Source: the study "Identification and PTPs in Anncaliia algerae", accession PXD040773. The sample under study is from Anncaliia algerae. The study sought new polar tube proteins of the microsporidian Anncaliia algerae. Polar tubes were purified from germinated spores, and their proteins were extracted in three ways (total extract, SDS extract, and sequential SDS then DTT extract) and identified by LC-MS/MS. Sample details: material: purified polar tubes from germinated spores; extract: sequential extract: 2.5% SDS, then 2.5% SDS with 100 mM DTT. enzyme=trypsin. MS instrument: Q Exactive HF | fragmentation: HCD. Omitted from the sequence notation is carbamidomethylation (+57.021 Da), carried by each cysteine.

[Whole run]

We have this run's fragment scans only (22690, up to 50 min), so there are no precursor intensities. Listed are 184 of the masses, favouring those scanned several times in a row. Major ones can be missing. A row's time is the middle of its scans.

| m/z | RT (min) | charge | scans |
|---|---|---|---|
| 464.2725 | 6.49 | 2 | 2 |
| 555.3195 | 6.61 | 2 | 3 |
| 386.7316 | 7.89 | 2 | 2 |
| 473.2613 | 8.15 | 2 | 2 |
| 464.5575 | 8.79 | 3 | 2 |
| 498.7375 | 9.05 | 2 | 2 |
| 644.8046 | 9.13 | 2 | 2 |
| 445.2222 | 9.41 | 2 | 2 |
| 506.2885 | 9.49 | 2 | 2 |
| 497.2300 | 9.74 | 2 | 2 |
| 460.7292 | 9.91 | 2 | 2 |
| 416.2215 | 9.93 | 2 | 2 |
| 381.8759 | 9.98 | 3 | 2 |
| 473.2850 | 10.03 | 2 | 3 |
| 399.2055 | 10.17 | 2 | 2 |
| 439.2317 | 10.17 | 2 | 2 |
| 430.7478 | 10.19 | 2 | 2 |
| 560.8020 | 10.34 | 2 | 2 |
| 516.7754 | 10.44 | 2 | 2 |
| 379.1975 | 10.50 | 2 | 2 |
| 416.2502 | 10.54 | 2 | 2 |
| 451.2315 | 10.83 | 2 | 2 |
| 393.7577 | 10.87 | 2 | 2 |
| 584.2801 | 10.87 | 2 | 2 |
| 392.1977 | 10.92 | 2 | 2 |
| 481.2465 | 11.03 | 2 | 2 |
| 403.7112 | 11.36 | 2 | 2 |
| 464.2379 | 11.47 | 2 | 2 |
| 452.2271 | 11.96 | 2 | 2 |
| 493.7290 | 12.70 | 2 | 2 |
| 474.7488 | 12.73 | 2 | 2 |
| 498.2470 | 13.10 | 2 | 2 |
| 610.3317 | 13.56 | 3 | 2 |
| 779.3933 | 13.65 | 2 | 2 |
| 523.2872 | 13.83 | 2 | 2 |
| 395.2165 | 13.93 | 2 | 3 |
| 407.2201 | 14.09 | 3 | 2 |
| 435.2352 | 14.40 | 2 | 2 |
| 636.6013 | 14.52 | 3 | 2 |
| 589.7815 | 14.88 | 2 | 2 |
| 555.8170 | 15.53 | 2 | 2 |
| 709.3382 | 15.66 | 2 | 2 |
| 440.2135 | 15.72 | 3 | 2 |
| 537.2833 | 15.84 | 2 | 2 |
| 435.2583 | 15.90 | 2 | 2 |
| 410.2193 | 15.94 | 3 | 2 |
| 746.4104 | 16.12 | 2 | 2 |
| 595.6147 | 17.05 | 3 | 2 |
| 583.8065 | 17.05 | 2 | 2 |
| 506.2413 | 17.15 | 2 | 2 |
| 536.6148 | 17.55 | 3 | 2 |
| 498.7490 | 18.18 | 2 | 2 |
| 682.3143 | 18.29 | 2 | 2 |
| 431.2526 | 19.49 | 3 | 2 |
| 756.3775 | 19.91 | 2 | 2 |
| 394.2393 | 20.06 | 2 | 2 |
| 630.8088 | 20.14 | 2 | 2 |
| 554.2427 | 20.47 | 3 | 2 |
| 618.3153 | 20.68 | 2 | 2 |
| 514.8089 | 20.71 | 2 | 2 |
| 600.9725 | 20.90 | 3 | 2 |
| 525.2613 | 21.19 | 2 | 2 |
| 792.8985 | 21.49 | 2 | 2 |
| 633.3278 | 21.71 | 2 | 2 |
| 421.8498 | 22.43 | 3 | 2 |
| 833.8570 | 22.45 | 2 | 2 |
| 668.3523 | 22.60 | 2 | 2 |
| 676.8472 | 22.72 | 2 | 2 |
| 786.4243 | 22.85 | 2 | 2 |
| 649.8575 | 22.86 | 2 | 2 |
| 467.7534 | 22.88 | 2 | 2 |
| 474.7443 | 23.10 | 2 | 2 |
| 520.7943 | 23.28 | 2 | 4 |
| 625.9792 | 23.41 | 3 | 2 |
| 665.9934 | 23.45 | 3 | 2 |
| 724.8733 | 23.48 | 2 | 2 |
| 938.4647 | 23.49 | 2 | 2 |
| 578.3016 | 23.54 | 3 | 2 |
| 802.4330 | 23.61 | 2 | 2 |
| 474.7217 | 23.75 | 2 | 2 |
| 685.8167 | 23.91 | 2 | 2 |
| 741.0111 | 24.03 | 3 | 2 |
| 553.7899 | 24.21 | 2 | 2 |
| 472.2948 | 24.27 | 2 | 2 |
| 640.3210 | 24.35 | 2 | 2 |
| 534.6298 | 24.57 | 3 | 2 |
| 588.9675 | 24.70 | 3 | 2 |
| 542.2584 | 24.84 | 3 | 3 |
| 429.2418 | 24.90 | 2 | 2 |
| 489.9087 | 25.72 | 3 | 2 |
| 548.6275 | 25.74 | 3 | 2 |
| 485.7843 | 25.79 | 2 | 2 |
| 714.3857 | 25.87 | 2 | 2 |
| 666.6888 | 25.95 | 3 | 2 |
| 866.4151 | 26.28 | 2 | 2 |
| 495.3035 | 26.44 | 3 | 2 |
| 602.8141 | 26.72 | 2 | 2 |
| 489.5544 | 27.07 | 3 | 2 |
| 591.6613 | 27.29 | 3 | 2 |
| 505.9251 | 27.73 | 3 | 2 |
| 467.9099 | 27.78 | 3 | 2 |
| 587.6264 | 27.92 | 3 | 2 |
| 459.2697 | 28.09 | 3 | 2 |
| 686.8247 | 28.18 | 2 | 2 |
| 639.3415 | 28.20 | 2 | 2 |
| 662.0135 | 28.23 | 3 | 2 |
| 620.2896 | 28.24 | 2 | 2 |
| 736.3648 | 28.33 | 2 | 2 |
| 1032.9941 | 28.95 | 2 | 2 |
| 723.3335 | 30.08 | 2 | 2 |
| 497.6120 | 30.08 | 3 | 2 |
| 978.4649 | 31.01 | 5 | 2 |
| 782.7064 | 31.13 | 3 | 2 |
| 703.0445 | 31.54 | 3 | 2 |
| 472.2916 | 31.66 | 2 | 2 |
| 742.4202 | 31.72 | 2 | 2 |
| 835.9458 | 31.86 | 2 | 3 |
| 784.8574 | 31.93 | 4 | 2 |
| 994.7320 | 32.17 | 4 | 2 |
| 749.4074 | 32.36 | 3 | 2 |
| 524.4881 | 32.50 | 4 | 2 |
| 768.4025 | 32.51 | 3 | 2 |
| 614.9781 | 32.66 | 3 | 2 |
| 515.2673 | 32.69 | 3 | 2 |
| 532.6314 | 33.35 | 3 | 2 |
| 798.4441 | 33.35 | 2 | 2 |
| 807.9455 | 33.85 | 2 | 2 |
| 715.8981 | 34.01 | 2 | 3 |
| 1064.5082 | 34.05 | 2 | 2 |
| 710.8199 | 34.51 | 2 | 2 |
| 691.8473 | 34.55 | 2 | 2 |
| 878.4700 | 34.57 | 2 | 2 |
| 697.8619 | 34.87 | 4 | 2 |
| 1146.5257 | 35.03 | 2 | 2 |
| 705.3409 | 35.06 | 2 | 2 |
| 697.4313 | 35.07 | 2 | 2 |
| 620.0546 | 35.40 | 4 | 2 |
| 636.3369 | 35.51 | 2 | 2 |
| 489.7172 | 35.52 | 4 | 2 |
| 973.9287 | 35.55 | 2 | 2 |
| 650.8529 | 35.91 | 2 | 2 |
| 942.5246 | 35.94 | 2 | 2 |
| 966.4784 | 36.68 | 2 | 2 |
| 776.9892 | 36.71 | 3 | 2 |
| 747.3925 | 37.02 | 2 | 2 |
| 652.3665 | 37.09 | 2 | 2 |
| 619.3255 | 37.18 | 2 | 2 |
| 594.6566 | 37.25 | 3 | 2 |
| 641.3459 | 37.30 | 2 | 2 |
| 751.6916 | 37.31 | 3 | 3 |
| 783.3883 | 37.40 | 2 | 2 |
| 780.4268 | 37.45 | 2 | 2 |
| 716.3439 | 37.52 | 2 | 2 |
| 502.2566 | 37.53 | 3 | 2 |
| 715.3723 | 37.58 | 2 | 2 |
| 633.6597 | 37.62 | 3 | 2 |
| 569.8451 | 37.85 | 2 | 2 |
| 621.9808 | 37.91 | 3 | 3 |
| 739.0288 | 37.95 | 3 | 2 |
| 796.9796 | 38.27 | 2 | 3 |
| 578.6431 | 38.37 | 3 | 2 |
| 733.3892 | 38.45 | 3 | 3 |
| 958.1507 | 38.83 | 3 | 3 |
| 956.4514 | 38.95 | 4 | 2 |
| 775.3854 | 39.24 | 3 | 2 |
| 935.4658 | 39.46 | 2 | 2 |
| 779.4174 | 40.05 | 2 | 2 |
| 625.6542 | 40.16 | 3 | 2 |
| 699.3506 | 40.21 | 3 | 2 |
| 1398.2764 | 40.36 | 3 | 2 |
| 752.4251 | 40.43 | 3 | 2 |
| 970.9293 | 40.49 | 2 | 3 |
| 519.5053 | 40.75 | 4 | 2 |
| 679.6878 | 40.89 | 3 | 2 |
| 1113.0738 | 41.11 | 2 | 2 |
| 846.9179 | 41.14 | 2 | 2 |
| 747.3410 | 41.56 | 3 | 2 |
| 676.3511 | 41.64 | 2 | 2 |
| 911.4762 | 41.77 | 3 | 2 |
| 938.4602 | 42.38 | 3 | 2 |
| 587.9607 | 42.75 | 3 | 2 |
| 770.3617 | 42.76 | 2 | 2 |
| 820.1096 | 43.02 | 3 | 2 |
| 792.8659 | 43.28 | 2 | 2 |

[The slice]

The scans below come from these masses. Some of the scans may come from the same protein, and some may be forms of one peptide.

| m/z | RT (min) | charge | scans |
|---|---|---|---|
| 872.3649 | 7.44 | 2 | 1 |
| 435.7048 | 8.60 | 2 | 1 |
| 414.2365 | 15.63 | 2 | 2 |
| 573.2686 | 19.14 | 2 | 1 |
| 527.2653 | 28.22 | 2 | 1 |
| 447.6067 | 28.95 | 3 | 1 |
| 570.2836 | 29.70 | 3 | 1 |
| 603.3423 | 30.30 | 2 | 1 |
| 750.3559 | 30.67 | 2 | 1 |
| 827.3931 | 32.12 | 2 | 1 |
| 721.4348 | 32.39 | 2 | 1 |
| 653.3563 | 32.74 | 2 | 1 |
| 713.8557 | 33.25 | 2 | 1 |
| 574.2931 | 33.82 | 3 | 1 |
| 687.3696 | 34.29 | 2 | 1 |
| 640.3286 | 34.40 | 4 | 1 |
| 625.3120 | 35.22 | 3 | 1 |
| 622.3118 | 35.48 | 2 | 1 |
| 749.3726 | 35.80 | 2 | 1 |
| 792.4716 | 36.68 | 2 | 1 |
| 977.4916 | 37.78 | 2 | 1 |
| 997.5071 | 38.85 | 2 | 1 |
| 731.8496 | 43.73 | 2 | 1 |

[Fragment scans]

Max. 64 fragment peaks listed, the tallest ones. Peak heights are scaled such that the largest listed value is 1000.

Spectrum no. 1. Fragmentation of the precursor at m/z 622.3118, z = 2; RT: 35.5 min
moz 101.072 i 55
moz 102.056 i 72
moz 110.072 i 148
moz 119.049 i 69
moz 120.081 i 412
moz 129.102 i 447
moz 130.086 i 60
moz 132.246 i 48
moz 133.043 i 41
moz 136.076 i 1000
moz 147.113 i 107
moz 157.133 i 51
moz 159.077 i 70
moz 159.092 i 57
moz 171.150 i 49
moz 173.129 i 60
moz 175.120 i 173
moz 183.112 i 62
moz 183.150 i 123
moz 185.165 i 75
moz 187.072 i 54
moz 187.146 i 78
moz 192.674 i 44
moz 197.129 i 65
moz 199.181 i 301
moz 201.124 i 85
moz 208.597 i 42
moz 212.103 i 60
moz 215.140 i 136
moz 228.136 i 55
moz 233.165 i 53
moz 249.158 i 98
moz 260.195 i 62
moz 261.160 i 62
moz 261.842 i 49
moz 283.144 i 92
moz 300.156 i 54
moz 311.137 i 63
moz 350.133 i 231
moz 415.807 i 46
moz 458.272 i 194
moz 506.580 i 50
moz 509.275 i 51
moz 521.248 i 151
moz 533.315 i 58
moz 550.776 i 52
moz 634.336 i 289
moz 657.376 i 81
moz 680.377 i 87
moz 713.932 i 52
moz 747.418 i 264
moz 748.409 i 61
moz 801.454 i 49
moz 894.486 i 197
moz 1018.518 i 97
First choice: DAYFILSCVR
Reliability: 99%
Peak annotations:
y1 175.120
y4 521.248
y5 634.336
y6 747.418
y7 894.486
b2 187.072
b3 350.133
a2 159.077
internal LS-CO 173.129
internal LS-H2O 183.112
internal LS 201.124
internal FI-CO 233.165
internal FI 261.160
internal YF-CO 283.144
internal YF 311.137
imm(F) 120.081
imm(C(cam)) 133.043
imm(Y) 136.076

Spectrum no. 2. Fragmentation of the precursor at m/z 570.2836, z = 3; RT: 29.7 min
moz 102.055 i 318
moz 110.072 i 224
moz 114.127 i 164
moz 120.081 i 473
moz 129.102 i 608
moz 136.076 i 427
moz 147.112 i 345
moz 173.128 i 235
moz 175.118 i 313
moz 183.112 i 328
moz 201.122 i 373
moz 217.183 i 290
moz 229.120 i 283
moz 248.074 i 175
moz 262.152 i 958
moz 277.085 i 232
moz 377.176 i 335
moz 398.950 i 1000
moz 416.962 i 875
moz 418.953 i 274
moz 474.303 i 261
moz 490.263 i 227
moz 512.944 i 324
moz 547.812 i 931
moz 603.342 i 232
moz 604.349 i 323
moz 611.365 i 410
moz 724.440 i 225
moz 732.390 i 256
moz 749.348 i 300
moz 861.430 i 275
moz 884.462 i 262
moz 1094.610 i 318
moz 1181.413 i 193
First choice: KEDVYNVEEILDSR
Reliability: 99%
Peak annotations:
y1 175.118
y2 262.152
y3 377.176
y4 490.263
y5 603.342
y6 732.390
y7 861.430
b6 749.348
imm(E) 102.055
imm(Y) 136.076

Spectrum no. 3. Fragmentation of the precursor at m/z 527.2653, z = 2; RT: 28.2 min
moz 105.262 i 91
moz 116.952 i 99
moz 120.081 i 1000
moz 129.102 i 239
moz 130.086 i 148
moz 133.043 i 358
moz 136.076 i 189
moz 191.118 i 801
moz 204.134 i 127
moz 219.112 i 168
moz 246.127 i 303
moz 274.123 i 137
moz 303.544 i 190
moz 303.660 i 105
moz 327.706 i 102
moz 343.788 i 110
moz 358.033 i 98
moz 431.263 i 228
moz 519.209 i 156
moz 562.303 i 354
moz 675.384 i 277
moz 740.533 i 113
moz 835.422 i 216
First choice: AFCIMNLGK
Reliability: 99%
Peak annotations:
y2 204.134
y4 431.263
y5 562.303
y6 675.384
y7 835.422
b2 219.112
y1-H2O 129.102
y1-NH3 130.086
a2 191.118
internal CI-CO 246.127
internal CI 274.123
internal CIMN 519.209
imm(F) 120.081
imm(C(cam)) 133.043

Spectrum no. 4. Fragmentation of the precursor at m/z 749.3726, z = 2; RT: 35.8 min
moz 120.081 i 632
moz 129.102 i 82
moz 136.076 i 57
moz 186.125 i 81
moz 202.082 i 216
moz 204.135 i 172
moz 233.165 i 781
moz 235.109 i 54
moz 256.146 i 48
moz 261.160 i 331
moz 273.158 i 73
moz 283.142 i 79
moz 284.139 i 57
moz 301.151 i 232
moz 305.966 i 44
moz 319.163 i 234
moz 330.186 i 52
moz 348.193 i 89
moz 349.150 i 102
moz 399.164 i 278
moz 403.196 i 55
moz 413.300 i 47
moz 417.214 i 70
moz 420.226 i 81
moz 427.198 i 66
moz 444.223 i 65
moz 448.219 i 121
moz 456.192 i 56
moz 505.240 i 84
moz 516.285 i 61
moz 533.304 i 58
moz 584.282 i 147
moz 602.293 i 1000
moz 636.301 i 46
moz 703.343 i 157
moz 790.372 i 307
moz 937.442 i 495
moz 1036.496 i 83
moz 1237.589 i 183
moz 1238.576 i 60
First choice: IFSNVFSTPWDGK
Reliability: 99%
Peak annotations:
y2 204.135
y3 319.163
y4 505.240
y5 602.293
y6 703.343
y7 790.372
y8 937.442
y11 1237.589
b2 261.160
b3 348.193
y1-H2O 129.102
y2-H2O 186.125
y3-H2O 301.151
y5-H2O 584.282
b3-H2O 330.186
b4-H2O 444.223
a2 233.165
internal SN 202.082
internal FS 235.109
internal PW-CO 256.146
internal PW 284.139
internal FSN 349.150
internal PWD 399.164
internal FSNV 448.219
internal PWDG 456.192
imm(F) 120.081

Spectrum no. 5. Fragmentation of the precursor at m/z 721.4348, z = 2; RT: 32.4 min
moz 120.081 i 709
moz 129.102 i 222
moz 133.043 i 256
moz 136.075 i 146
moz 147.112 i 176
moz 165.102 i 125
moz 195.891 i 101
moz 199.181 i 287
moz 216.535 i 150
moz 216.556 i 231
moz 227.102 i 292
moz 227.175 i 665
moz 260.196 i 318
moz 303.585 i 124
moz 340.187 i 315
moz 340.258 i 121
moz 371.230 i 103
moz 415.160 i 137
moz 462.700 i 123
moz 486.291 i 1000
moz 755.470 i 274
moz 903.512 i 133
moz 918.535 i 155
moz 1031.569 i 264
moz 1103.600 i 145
First choice: ILIAGAGGLSSEILK
Reliability: 90%
Peak annotations:
y1 147.112
y2 260.196
y9 903.512
y11 1031.569
b2 227.175
b3 340.258
y1-H2O 129.102
a2 199.181

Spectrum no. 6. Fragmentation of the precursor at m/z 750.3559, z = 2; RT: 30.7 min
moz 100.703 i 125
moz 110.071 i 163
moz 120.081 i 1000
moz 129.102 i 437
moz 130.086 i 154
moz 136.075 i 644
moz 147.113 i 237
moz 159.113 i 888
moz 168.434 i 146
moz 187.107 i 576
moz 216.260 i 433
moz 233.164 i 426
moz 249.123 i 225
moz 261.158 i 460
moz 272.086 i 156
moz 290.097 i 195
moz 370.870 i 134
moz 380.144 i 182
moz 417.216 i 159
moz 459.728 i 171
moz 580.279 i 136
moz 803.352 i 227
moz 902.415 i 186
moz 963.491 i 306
First choice: SVFTYVSEYYNK
Reliability: 90%
Peak annotations:
y1 147.113
y2 261.158
y6 803.352
y7 902.415
b2 187.107
y1-H2O 129.102
y1-NH3 130.086
b4-H2O 417.216
b5-H2O 580.279
a2 159.113
internal FT 249.123
internal SEY 380.144
imm(F) 120.081
imm(Y) 136.075

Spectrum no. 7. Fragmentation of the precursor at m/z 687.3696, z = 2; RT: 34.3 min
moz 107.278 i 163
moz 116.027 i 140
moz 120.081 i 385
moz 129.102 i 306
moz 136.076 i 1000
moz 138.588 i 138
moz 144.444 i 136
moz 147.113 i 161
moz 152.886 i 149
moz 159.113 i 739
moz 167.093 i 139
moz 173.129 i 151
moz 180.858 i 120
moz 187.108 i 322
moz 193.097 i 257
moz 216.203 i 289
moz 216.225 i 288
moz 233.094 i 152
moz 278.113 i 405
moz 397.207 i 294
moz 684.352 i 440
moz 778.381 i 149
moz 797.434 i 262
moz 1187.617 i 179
First choice: SVYNLISSIYSK
Reliability: 90%
Peak annotations:
y1 147.113
y3 397.207
y6 684.352
y7 797.434
y10 1187.617
b2 187.108
y1-H2O 129.102
a2 159.113
internal YN 278.113
imm(Y) 136.076

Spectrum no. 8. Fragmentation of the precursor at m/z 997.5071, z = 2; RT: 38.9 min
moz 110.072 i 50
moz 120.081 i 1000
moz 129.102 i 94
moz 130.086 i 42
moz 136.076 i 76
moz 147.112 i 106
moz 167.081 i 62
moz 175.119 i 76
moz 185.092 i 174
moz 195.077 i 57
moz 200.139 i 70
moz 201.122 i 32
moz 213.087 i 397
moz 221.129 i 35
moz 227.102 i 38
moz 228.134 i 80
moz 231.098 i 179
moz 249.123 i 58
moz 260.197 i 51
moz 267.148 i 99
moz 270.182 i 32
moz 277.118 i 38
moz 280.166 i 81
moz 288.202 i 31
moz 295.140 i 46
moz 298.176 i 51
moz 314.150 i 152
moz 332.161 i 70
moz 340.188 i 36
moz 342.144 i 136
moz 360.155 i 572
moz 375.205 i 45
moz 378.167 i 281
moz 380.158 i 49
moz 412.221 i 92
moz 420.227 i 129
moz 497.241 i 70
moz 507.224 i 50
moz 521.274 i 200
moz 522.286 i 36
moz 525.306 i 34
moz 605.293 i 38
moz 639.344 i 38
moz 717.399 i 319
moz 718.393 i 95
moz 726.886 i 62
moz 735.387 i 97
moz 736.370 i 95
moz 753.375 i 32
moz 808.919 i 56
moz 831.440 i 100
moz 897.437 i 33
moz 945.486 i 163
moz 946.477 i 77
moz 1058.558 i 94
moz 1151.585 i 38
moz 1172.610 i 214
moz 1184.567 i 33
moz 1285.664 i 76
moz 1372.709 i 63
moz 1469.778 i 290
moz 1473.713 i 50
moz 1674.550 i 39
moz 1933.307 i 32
First choice: ETFFPSINLNNPVTCLK
Reliability: 99%
Peak annotations:
y1 147.112
y2 260.197
y3 420.227
y4 521.274
y6 717.399
y7 831.440
y8 945.486
y9 1058.558
y10 1172.610
y12 1372.709
y13 1469.778
y13 2+ 735.387
y14 2+ 808.919
b2 231.098
b3 378.167
b13 1473.713
y1-H2O 129.102
y1-NH3 130.086
y13-NH3 2+ 726.886
b2-H2O 213.087
b3-H2O 360.155
b4-H2O 507.224
internal PS-H2O 167.081
internal PS 185.092
internal IN-CO 200.139
internal SI 201.122
internal TF-CO 221.129
internal IN 228.134
internal TF 249.123
internal PSI-H2O 280.166
internal PSI 298.176
internal FPS-H2O 314.150
internal FPS 332.161
internal PSIN 412.221
internal PSINL 525.306
internal PSINLN 639.344
imm(F) 120.081

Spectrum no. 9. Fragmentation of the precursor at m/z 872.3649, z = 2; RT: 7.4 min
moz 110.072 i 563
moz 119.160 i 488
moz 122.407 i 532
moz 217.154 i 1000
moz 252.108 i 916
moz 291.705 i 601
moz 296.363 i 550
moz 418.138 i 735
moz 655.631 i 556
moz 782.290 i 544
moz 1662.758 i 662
First choice: HNPENEMNNTEGTEK
Reliability: 60%
Peak annotations:
b2 252.108
imm(H) 110.072

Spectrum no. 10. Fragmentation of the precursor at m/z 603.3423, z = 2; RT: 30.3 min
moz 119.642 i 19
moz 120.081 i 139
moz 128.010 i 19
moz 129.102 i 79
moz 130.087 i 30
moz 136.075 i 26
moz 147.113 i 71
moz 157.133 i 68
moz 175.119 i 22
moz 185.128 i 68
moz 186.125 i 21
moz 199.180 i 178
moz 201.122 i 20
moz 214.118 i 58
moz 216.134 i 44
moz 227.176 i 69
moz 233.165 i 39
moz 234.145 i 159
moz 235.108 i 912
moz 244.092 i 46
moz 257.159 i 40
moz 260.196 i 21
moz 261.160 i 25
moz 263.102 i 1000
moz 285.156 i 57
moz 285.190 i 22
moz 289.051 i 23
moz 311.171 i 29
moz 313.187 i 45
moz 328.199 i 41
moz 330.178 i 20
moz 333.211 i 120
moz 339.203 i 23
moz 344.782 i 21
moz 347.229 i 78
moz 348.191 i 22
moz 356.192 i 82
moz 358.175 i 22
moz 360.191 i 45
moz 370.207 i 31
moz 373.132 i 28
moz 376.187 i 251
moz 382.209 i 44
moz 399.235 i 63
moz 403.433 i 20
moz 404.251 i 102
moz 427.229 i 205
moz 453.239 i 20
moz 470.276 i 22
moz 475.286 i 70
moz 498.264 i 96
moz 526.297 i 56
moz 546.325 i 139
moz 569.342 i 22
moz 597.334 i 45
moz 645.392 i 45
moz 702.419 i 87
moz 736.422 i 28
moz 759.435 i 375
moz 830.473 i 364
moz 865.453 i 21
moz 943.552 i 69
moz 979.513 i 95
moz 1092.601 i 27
First choice: ILNEEFLSIK
Reliability: 90%
Peak annotations:
y1 147.113
y2 260.196
y3 347.229
y6 736.422
y7 865.453
y8 979.513
y9 1092.601
b2 227.176
y1-H2O 129.102
y1-NH3 130.087
b4-NH3 453.239
a2 199.180
imm(F) 120.081
Apparently also in the isolation window: DFLAGGVAAAVSK [z=2] - y2 234.145, b2 263.102, y3 333.211, b3 376.187, y4 404.251, y5 475.286, y6 546.325, y7 645.392, y8 702.419, y9 759.435, y10 830.473, y11 943.552

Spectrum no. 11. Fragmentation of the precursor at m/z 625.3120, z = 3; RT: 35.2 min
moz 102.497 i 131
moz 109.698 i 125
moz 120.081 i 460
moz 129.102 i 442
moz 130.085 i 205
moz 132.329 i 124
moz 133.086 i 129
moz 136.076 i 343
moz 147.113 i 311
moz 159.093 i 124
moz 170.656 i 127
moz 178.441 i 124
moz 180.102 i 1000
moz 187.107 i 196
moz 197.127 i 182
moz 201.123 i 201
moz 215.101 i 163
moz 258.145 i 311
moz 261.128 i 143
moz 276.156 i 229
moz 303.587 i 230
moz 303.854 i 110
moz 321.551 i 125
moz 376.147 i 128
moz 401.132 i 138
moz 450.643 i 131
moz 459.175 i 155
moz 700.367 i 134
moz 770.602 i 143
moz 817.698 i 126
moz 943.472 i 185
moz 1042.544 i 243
First choice: LM[Oxidation]DVEDIVDAIRPDEK
Reliability: 90%
Peak annotations:
y1 147.113
y2 276.156
y8 943.472
y9 1042.544
y12 2+ 700.367
b2 261.128
b3 376.147
y1-H2O 129.102
y1-NH3 130.085
y2-H2O 258.145
b2-CH4SO 197.127
internal DVED 459.175

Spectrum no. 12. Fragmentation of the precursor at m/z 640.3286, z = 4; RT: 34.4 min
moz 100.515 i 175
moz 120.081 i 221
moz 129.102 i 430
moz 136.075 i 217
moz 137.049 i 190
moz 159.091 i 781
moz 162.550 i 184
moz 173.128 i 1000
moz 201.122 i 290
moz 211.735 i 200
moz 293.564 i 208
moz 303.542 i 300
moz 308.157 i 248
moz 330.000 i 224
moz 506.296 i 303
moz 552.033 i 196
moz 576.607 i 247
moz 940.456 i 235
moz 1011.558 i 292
First choice: not identified

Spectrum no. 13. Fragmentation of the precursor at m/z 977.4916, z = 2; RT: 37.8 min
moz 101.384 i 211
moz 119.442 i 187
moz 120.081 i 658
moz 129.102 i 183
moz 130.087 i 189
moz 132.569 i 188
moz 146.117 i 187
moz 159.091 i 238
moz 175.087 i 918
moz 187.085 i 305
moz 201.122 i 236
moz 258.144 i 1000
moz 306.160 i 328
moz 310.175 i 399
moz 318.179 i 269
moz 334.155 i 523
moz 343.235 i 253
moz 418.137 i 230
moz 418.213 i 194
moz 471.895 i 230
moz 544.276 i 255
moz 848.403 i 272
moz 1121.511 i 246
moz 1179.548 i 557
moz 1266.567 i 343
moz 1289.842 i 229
First choice: SLGLFGLSPYASQEDIEK
Reliability: 90%
Peak annotations:
y7 848.403
y10 1179.548
y11 1266.567
b2 201.122
b3 258.144
y1-H2O 129.102
y1-NH3 130.087
internal GLF 318.179
imm(F) 120.081

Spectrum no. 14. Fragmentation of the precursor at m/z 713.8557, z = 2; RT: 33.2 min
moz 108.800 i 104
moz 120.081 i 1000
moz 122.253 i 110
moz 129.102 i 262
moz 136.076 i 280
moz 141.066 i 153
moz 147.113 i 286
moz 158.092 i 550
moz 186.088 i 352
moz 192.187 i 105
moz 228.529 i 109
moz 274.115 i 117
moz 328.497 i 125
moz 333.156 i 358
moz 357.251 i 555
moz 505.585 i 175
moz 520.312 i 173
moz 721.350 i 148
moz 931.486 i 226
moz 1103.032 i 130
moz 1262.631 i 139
First choice: NAFYTFYYPIK
Reliability: 99%
Peak annotations:
y1 147.113
y3 357.251
y4 520.312
y7 931.486
b2 186.088
b3 333.156
y1-H2O 129.102
a2 158.092
imm(F) 120.081
imm(Y) 136.076

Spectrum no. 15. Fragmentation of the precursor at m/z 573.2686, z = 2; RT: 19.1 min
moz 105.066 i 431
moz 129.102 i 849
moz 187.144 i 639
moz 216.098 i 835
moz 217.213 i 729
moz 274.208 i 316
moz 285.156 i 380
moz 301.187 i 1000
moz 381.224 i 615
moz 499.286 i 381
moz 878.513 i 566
First choice: SQMFSYTPGK
Reliability: 60%
Peak annotations:
y3 301.187
b2 216.098
y1-H2O 129.102

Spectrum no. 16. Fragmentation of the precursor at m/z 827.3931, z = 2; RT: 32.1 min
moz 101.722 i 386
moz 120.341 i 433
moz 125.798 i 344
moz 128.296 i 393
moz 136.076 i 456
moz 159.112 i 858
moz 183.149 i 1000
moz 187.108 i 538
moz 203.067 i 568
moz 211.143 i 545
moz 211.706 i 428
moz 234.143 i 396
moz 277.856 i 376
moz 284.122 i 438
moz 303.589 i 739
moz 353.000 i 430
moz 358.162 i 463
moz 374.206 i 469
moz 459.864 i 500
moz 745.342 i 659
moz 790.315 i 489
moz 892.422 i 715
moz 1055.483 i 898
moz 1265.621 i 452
First choice: VSDSPIYFSYNFSK
Reliability: 90%
Peak annotations:
y2 234.143
y7 892.422
y8 1055.483
y10 1265.621
b2 187.108
b3-H2O 284.122
a2 159.112
internal PI-CO 183.149
internal SD 203.067
internal PI 211.143
internal PIY 374.206
imm(Y) 136.076

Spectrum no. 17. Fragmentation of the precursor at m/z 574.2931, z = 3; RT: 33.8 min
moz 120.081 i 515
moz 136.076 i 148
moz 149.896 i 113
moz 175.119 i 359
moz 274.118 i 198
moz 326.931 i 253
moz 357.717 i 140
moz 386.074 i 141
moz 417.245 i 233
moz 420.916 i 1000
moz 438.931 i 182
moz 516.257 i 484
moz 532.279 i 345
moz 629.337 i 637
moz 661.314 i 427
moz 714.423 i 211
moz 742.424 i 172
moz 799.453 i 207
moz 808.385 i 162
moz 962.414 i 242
First choice: FRPDLIGNFEDLER
Reliability: 99%
Peak annotations:
y1 175.119
y3 417.245
y4 532.279
y5 661.314
y6 808.385
b4 516.257
b5 629.337
b6 742.424
b7 799.453
y8-NH3 962.414
imm(F) 120.081

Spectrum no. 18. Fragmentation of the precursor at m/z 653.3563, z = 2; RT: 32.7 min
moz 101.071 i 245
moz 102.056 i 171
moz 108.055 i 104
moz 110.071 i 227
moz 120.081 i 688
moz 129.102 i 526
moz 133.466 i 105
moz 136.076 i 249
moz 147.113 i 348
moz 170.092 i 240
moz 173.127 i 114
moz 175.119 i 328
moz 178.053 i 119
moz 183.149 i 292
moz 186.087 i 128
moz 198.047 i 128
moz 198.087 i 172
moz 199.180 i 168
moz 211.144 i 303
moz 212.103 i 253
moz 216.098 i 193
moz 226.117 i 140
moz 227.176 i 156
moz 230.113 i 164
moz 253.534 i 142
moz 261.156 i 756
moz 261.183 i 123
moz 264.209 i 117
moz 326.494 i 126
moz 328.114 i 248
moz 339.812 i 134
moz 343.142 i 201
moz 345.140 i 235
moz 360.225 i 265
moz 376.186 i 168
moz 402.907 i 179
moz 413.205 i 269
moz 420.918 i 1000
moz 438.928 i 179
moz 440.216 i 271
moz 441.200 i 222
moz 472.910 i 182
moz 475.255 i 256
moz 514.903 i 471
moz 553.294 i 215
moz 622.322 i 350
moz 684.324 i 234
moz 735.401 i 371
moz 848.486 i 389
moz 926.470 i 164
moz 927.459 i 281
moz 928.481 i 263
First choice: QSEILLFDVNK
Reliability: 99%
Peak annotations:
y1 147.113
y2 261.156
y3 360.225
y4 475.255
y5 622.322
y6 735.401
y7 848.486
b2 216.098
b3 345.140
y1-H2O 129.102
b2-H2O 198.087
b3-NH3 328.114
b4-H2O 440.216
b4-NH3 441.200
b5-H2O 553.294
b8-H2O 928.481
a1 101.071
internal IL-CO 199.180
internal IL 227.176
internal LFD 376.186
imm(E) 102.056
imm(F) 120.081

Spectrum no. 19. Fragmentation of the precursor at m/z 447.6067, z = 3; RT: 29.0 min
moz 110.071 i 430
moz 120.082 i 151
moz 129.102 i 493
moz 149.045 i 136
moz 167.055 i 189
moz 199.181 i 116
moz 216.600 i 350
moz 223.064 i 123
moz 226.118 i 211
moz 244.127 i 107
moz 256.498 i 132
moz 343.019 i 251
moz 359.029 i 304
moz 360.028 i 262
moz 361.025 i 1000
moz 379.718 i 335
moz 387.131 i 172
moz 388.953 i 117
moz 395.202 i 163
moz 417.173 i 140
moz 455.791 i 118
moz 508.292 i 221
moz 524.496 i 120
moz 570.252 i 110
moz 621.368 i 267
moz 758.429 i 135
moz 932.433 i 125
First choice: DKLLLHLIYGR
Reliability: 98%
Peak annotations:
y3 395.202
y4 508.292
y5 621.368
y6 758.429
y6 2+ 379.718
b2 244.127
b2-H2O 226.118
imm(H) 110.071

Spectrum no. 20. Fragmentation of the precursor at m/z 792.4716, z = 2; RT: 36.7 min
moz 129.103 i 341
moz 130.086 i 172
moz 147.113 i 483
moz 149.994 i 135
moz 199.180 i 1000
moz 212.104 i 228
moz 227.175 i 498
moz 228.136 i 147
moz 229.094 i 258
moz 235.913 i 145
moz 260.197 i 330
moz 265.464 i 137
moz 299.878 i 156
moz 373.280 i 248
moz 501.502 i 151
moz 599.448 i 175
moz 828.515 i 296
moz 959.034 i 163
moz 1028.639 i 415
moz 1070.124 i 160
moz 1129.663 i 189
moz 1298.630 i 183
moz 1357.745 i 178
First choice: ILNNTSINDLLIIK
Reliability: 99%
Peak annotations:
y1 147.113
y2 260.197
y3 373.280
y5 599.448
y7 828.515
y9 1028.639
b2 227.175
y1-H2O 129.103
y1-NH3 130.086
a2 199.180
internal LN 228.136
internal NN 229.094

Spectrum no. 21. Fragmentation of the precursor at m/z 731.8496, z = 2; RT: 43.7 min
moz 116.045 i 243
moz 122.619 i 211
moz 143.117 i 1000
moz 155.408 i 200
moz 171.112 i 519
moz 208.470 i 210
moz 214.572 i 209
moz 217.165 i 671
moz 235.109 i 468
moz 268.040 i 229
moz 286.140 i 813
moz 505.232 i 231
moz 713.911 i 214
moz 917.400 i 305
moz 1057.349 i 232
First choice: AVDFLEMFEAYK
Reliability: 90%
Peak annotations:
y7 917.400
b2 171.112
b3 286.140
a2 143.117
internal AY 235.109
internal DFLE 505.232

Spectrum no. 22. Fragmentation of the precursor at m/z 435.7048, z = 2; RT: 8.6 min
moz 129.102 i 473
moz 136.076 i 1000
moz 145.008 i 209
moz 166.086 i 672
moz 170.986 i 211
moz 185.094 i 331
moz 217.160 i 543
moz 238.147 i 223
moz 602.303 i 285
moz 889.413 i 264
First choice: KLYTGCE
Reliability: 60%
Peak annotations:
imm(Y) 136.076

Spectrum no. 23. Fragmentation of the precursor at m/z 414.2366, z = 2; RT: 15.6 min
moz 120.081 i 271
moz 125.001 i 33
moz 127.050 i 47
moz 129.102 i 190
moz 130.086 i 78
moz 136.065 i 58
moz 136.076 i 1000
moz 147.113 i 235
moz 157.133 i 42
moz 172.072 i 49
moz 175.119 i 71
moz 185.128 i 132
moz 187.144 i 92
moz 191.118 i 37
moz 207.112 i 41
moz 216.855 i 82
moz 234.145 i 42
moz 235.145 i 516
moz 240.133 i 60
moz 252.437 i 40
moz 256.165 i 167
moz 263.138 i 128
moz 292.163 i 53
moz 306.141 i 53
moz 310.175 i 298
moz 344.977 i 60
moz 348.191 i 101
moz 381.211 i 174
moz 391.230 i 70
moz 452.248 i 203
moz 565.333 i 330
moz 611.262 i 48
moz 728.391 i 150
First choice: VYLAAYK
Reliability: 99%
Peak annotations:
y1 147.113
y2 310.175
y3 381.211
y4 452.248
y5 565.333
y6 728.391
b2 263.138
y1-H2O 129.102
y1-NH3 130.086
y2-H2O 292.163
a2 235.145
internal LA-CO 157.133
internal LA 185.128
internal LAA 256.165
internal AAY 306.141
internal YLA 348.191
imm(Y) 136.076

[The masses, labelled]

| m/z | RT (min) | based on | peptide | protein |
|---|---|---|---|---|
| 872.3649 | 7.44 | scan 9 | HNPENEMNNTEGTEK (uncertain) | Uncharacterized protein (A0A059F1T9), if the peptide is right |
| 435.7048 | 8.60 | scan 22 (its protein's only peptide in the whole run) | KLYTGCE (uncertain) | Uncharacterized protein (A0A059F3X4), if the peptide is right (rests on one peptide) |
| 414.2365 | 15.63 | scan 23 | VYLAAYK | Uncharacterized protein (A0A059F1T9) |
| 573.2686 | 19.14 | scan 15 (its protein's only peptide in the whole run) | SQMFSYTPGK (uncertain) | SHSP domain-containing protein (A0A059EYY4), if the peptide is right (rests on one peptide) |
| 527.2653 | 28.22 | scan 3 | AFCIMNLGK | Uncharacterized protein (A0A059F1T9) |
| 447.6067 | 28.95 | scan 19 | DKLLLHLIYGR | Protein transport protein SEC31 (A0A059EXL3) |
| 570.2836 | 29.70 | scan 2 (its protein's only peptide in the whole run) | KEDVYNVEEILDSR | Chromo domain-containing protein (A0A059F412) (rests on one peptide) |
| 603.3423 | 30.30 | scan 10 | ILNEEFLSIK | Uncharacterized protein (A0A059F5J5) |
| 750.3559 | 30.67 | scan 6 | SVFTYVSEYYNK | Uncharacterized protein (A0A059F5J5) |
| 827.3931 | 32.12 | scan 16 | VSDSPIYFSYNFSK | Protein transport protein SEC31 (A0A059EXL3) |
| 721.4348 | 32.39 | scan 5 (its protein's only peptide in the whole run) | ILIAGAGGLSSEILK | THIF-type NAD/FAD binding fold domain-containing protein (A0A059F5J2) (rests on one peptide) |
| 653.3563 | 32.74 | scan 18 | QSEILLFDVNK | Protein transport protein SEC31 (A0A059EXL3) |
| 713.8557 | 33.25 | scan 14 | NAFYTFYYPIK | Farnesyl pyrophosphate synthase (A0A059F382) |
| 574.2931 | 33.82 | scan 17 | FRPDLIGNFEDLER | Uncharacterized protein (A0A059F5J5) |
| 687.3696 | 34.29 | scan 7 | SVYNLISSIYSK | Protein transport protein SEC31 (A0A059EXL3) |
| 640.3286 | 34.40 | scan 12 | unassigned | - |
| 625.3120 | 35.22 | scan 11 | LM[Oxidation]DVEDIVDAIRPDEK | Uncharacterized protein (A0A059F5J5) |
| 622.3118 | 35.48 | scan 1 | DAYFILSCVR | Farnesyl pyrophosphate synthase (A0A059F382) |
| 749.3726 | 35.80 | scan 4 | IFSNVFSTPWDGK | Uncharacterized protein (A0A059F1T9) |
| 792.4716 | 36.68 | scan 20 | ILNNTSINDLLIIK | Protein transport protein SEC31 (A0A059EXL3) |
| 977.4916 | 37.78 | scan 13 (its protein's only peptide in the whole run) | SLGLFGLSPYASQEDIEK | Uncharacterized protein (A0A059EW93) (rests on one peptide) |
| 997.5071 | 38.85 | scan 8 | ETFFPSINLNNPVTCLK | Protein transport protein SEC31 (A0A059EXL3) |
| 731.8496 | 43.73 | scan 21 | AVDFLEMFEAYK | Uncharacterized protein (A0A059F5J5) |

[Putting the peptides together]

- Scans 1 and 14: 2 peptides of Farnesyl pyrophosphate synthase (H312_00974, A0A059F382). These scans cover residues 106-115 and 173-183 of its 300 residues.
- Scans 3, 4 and 23: 3 peptides of Uncharacterized protein (H312_01427, A0A059F1T9). These scans cover residues 70-76, 189-197 and 356-368 of its 421 residues. Scan 9 may belong here too.
- Scans 6, 10, 11, 17 and 21: 5 peptides of Uncharacterized protein (H312_00287, A0A059F5J5). These scans cover residues 168-181, 204-231, 266-277 and 303-312 of its 556 residues.
- Scans 7, 8, 16, 18, 19 and 20: 6 peptides of Protein transport protein SEC31 (H312_02956, A0A059EXL3). These scans cover residues 87-100, 108-135, 369-394 and 404-414 of its 978 residues.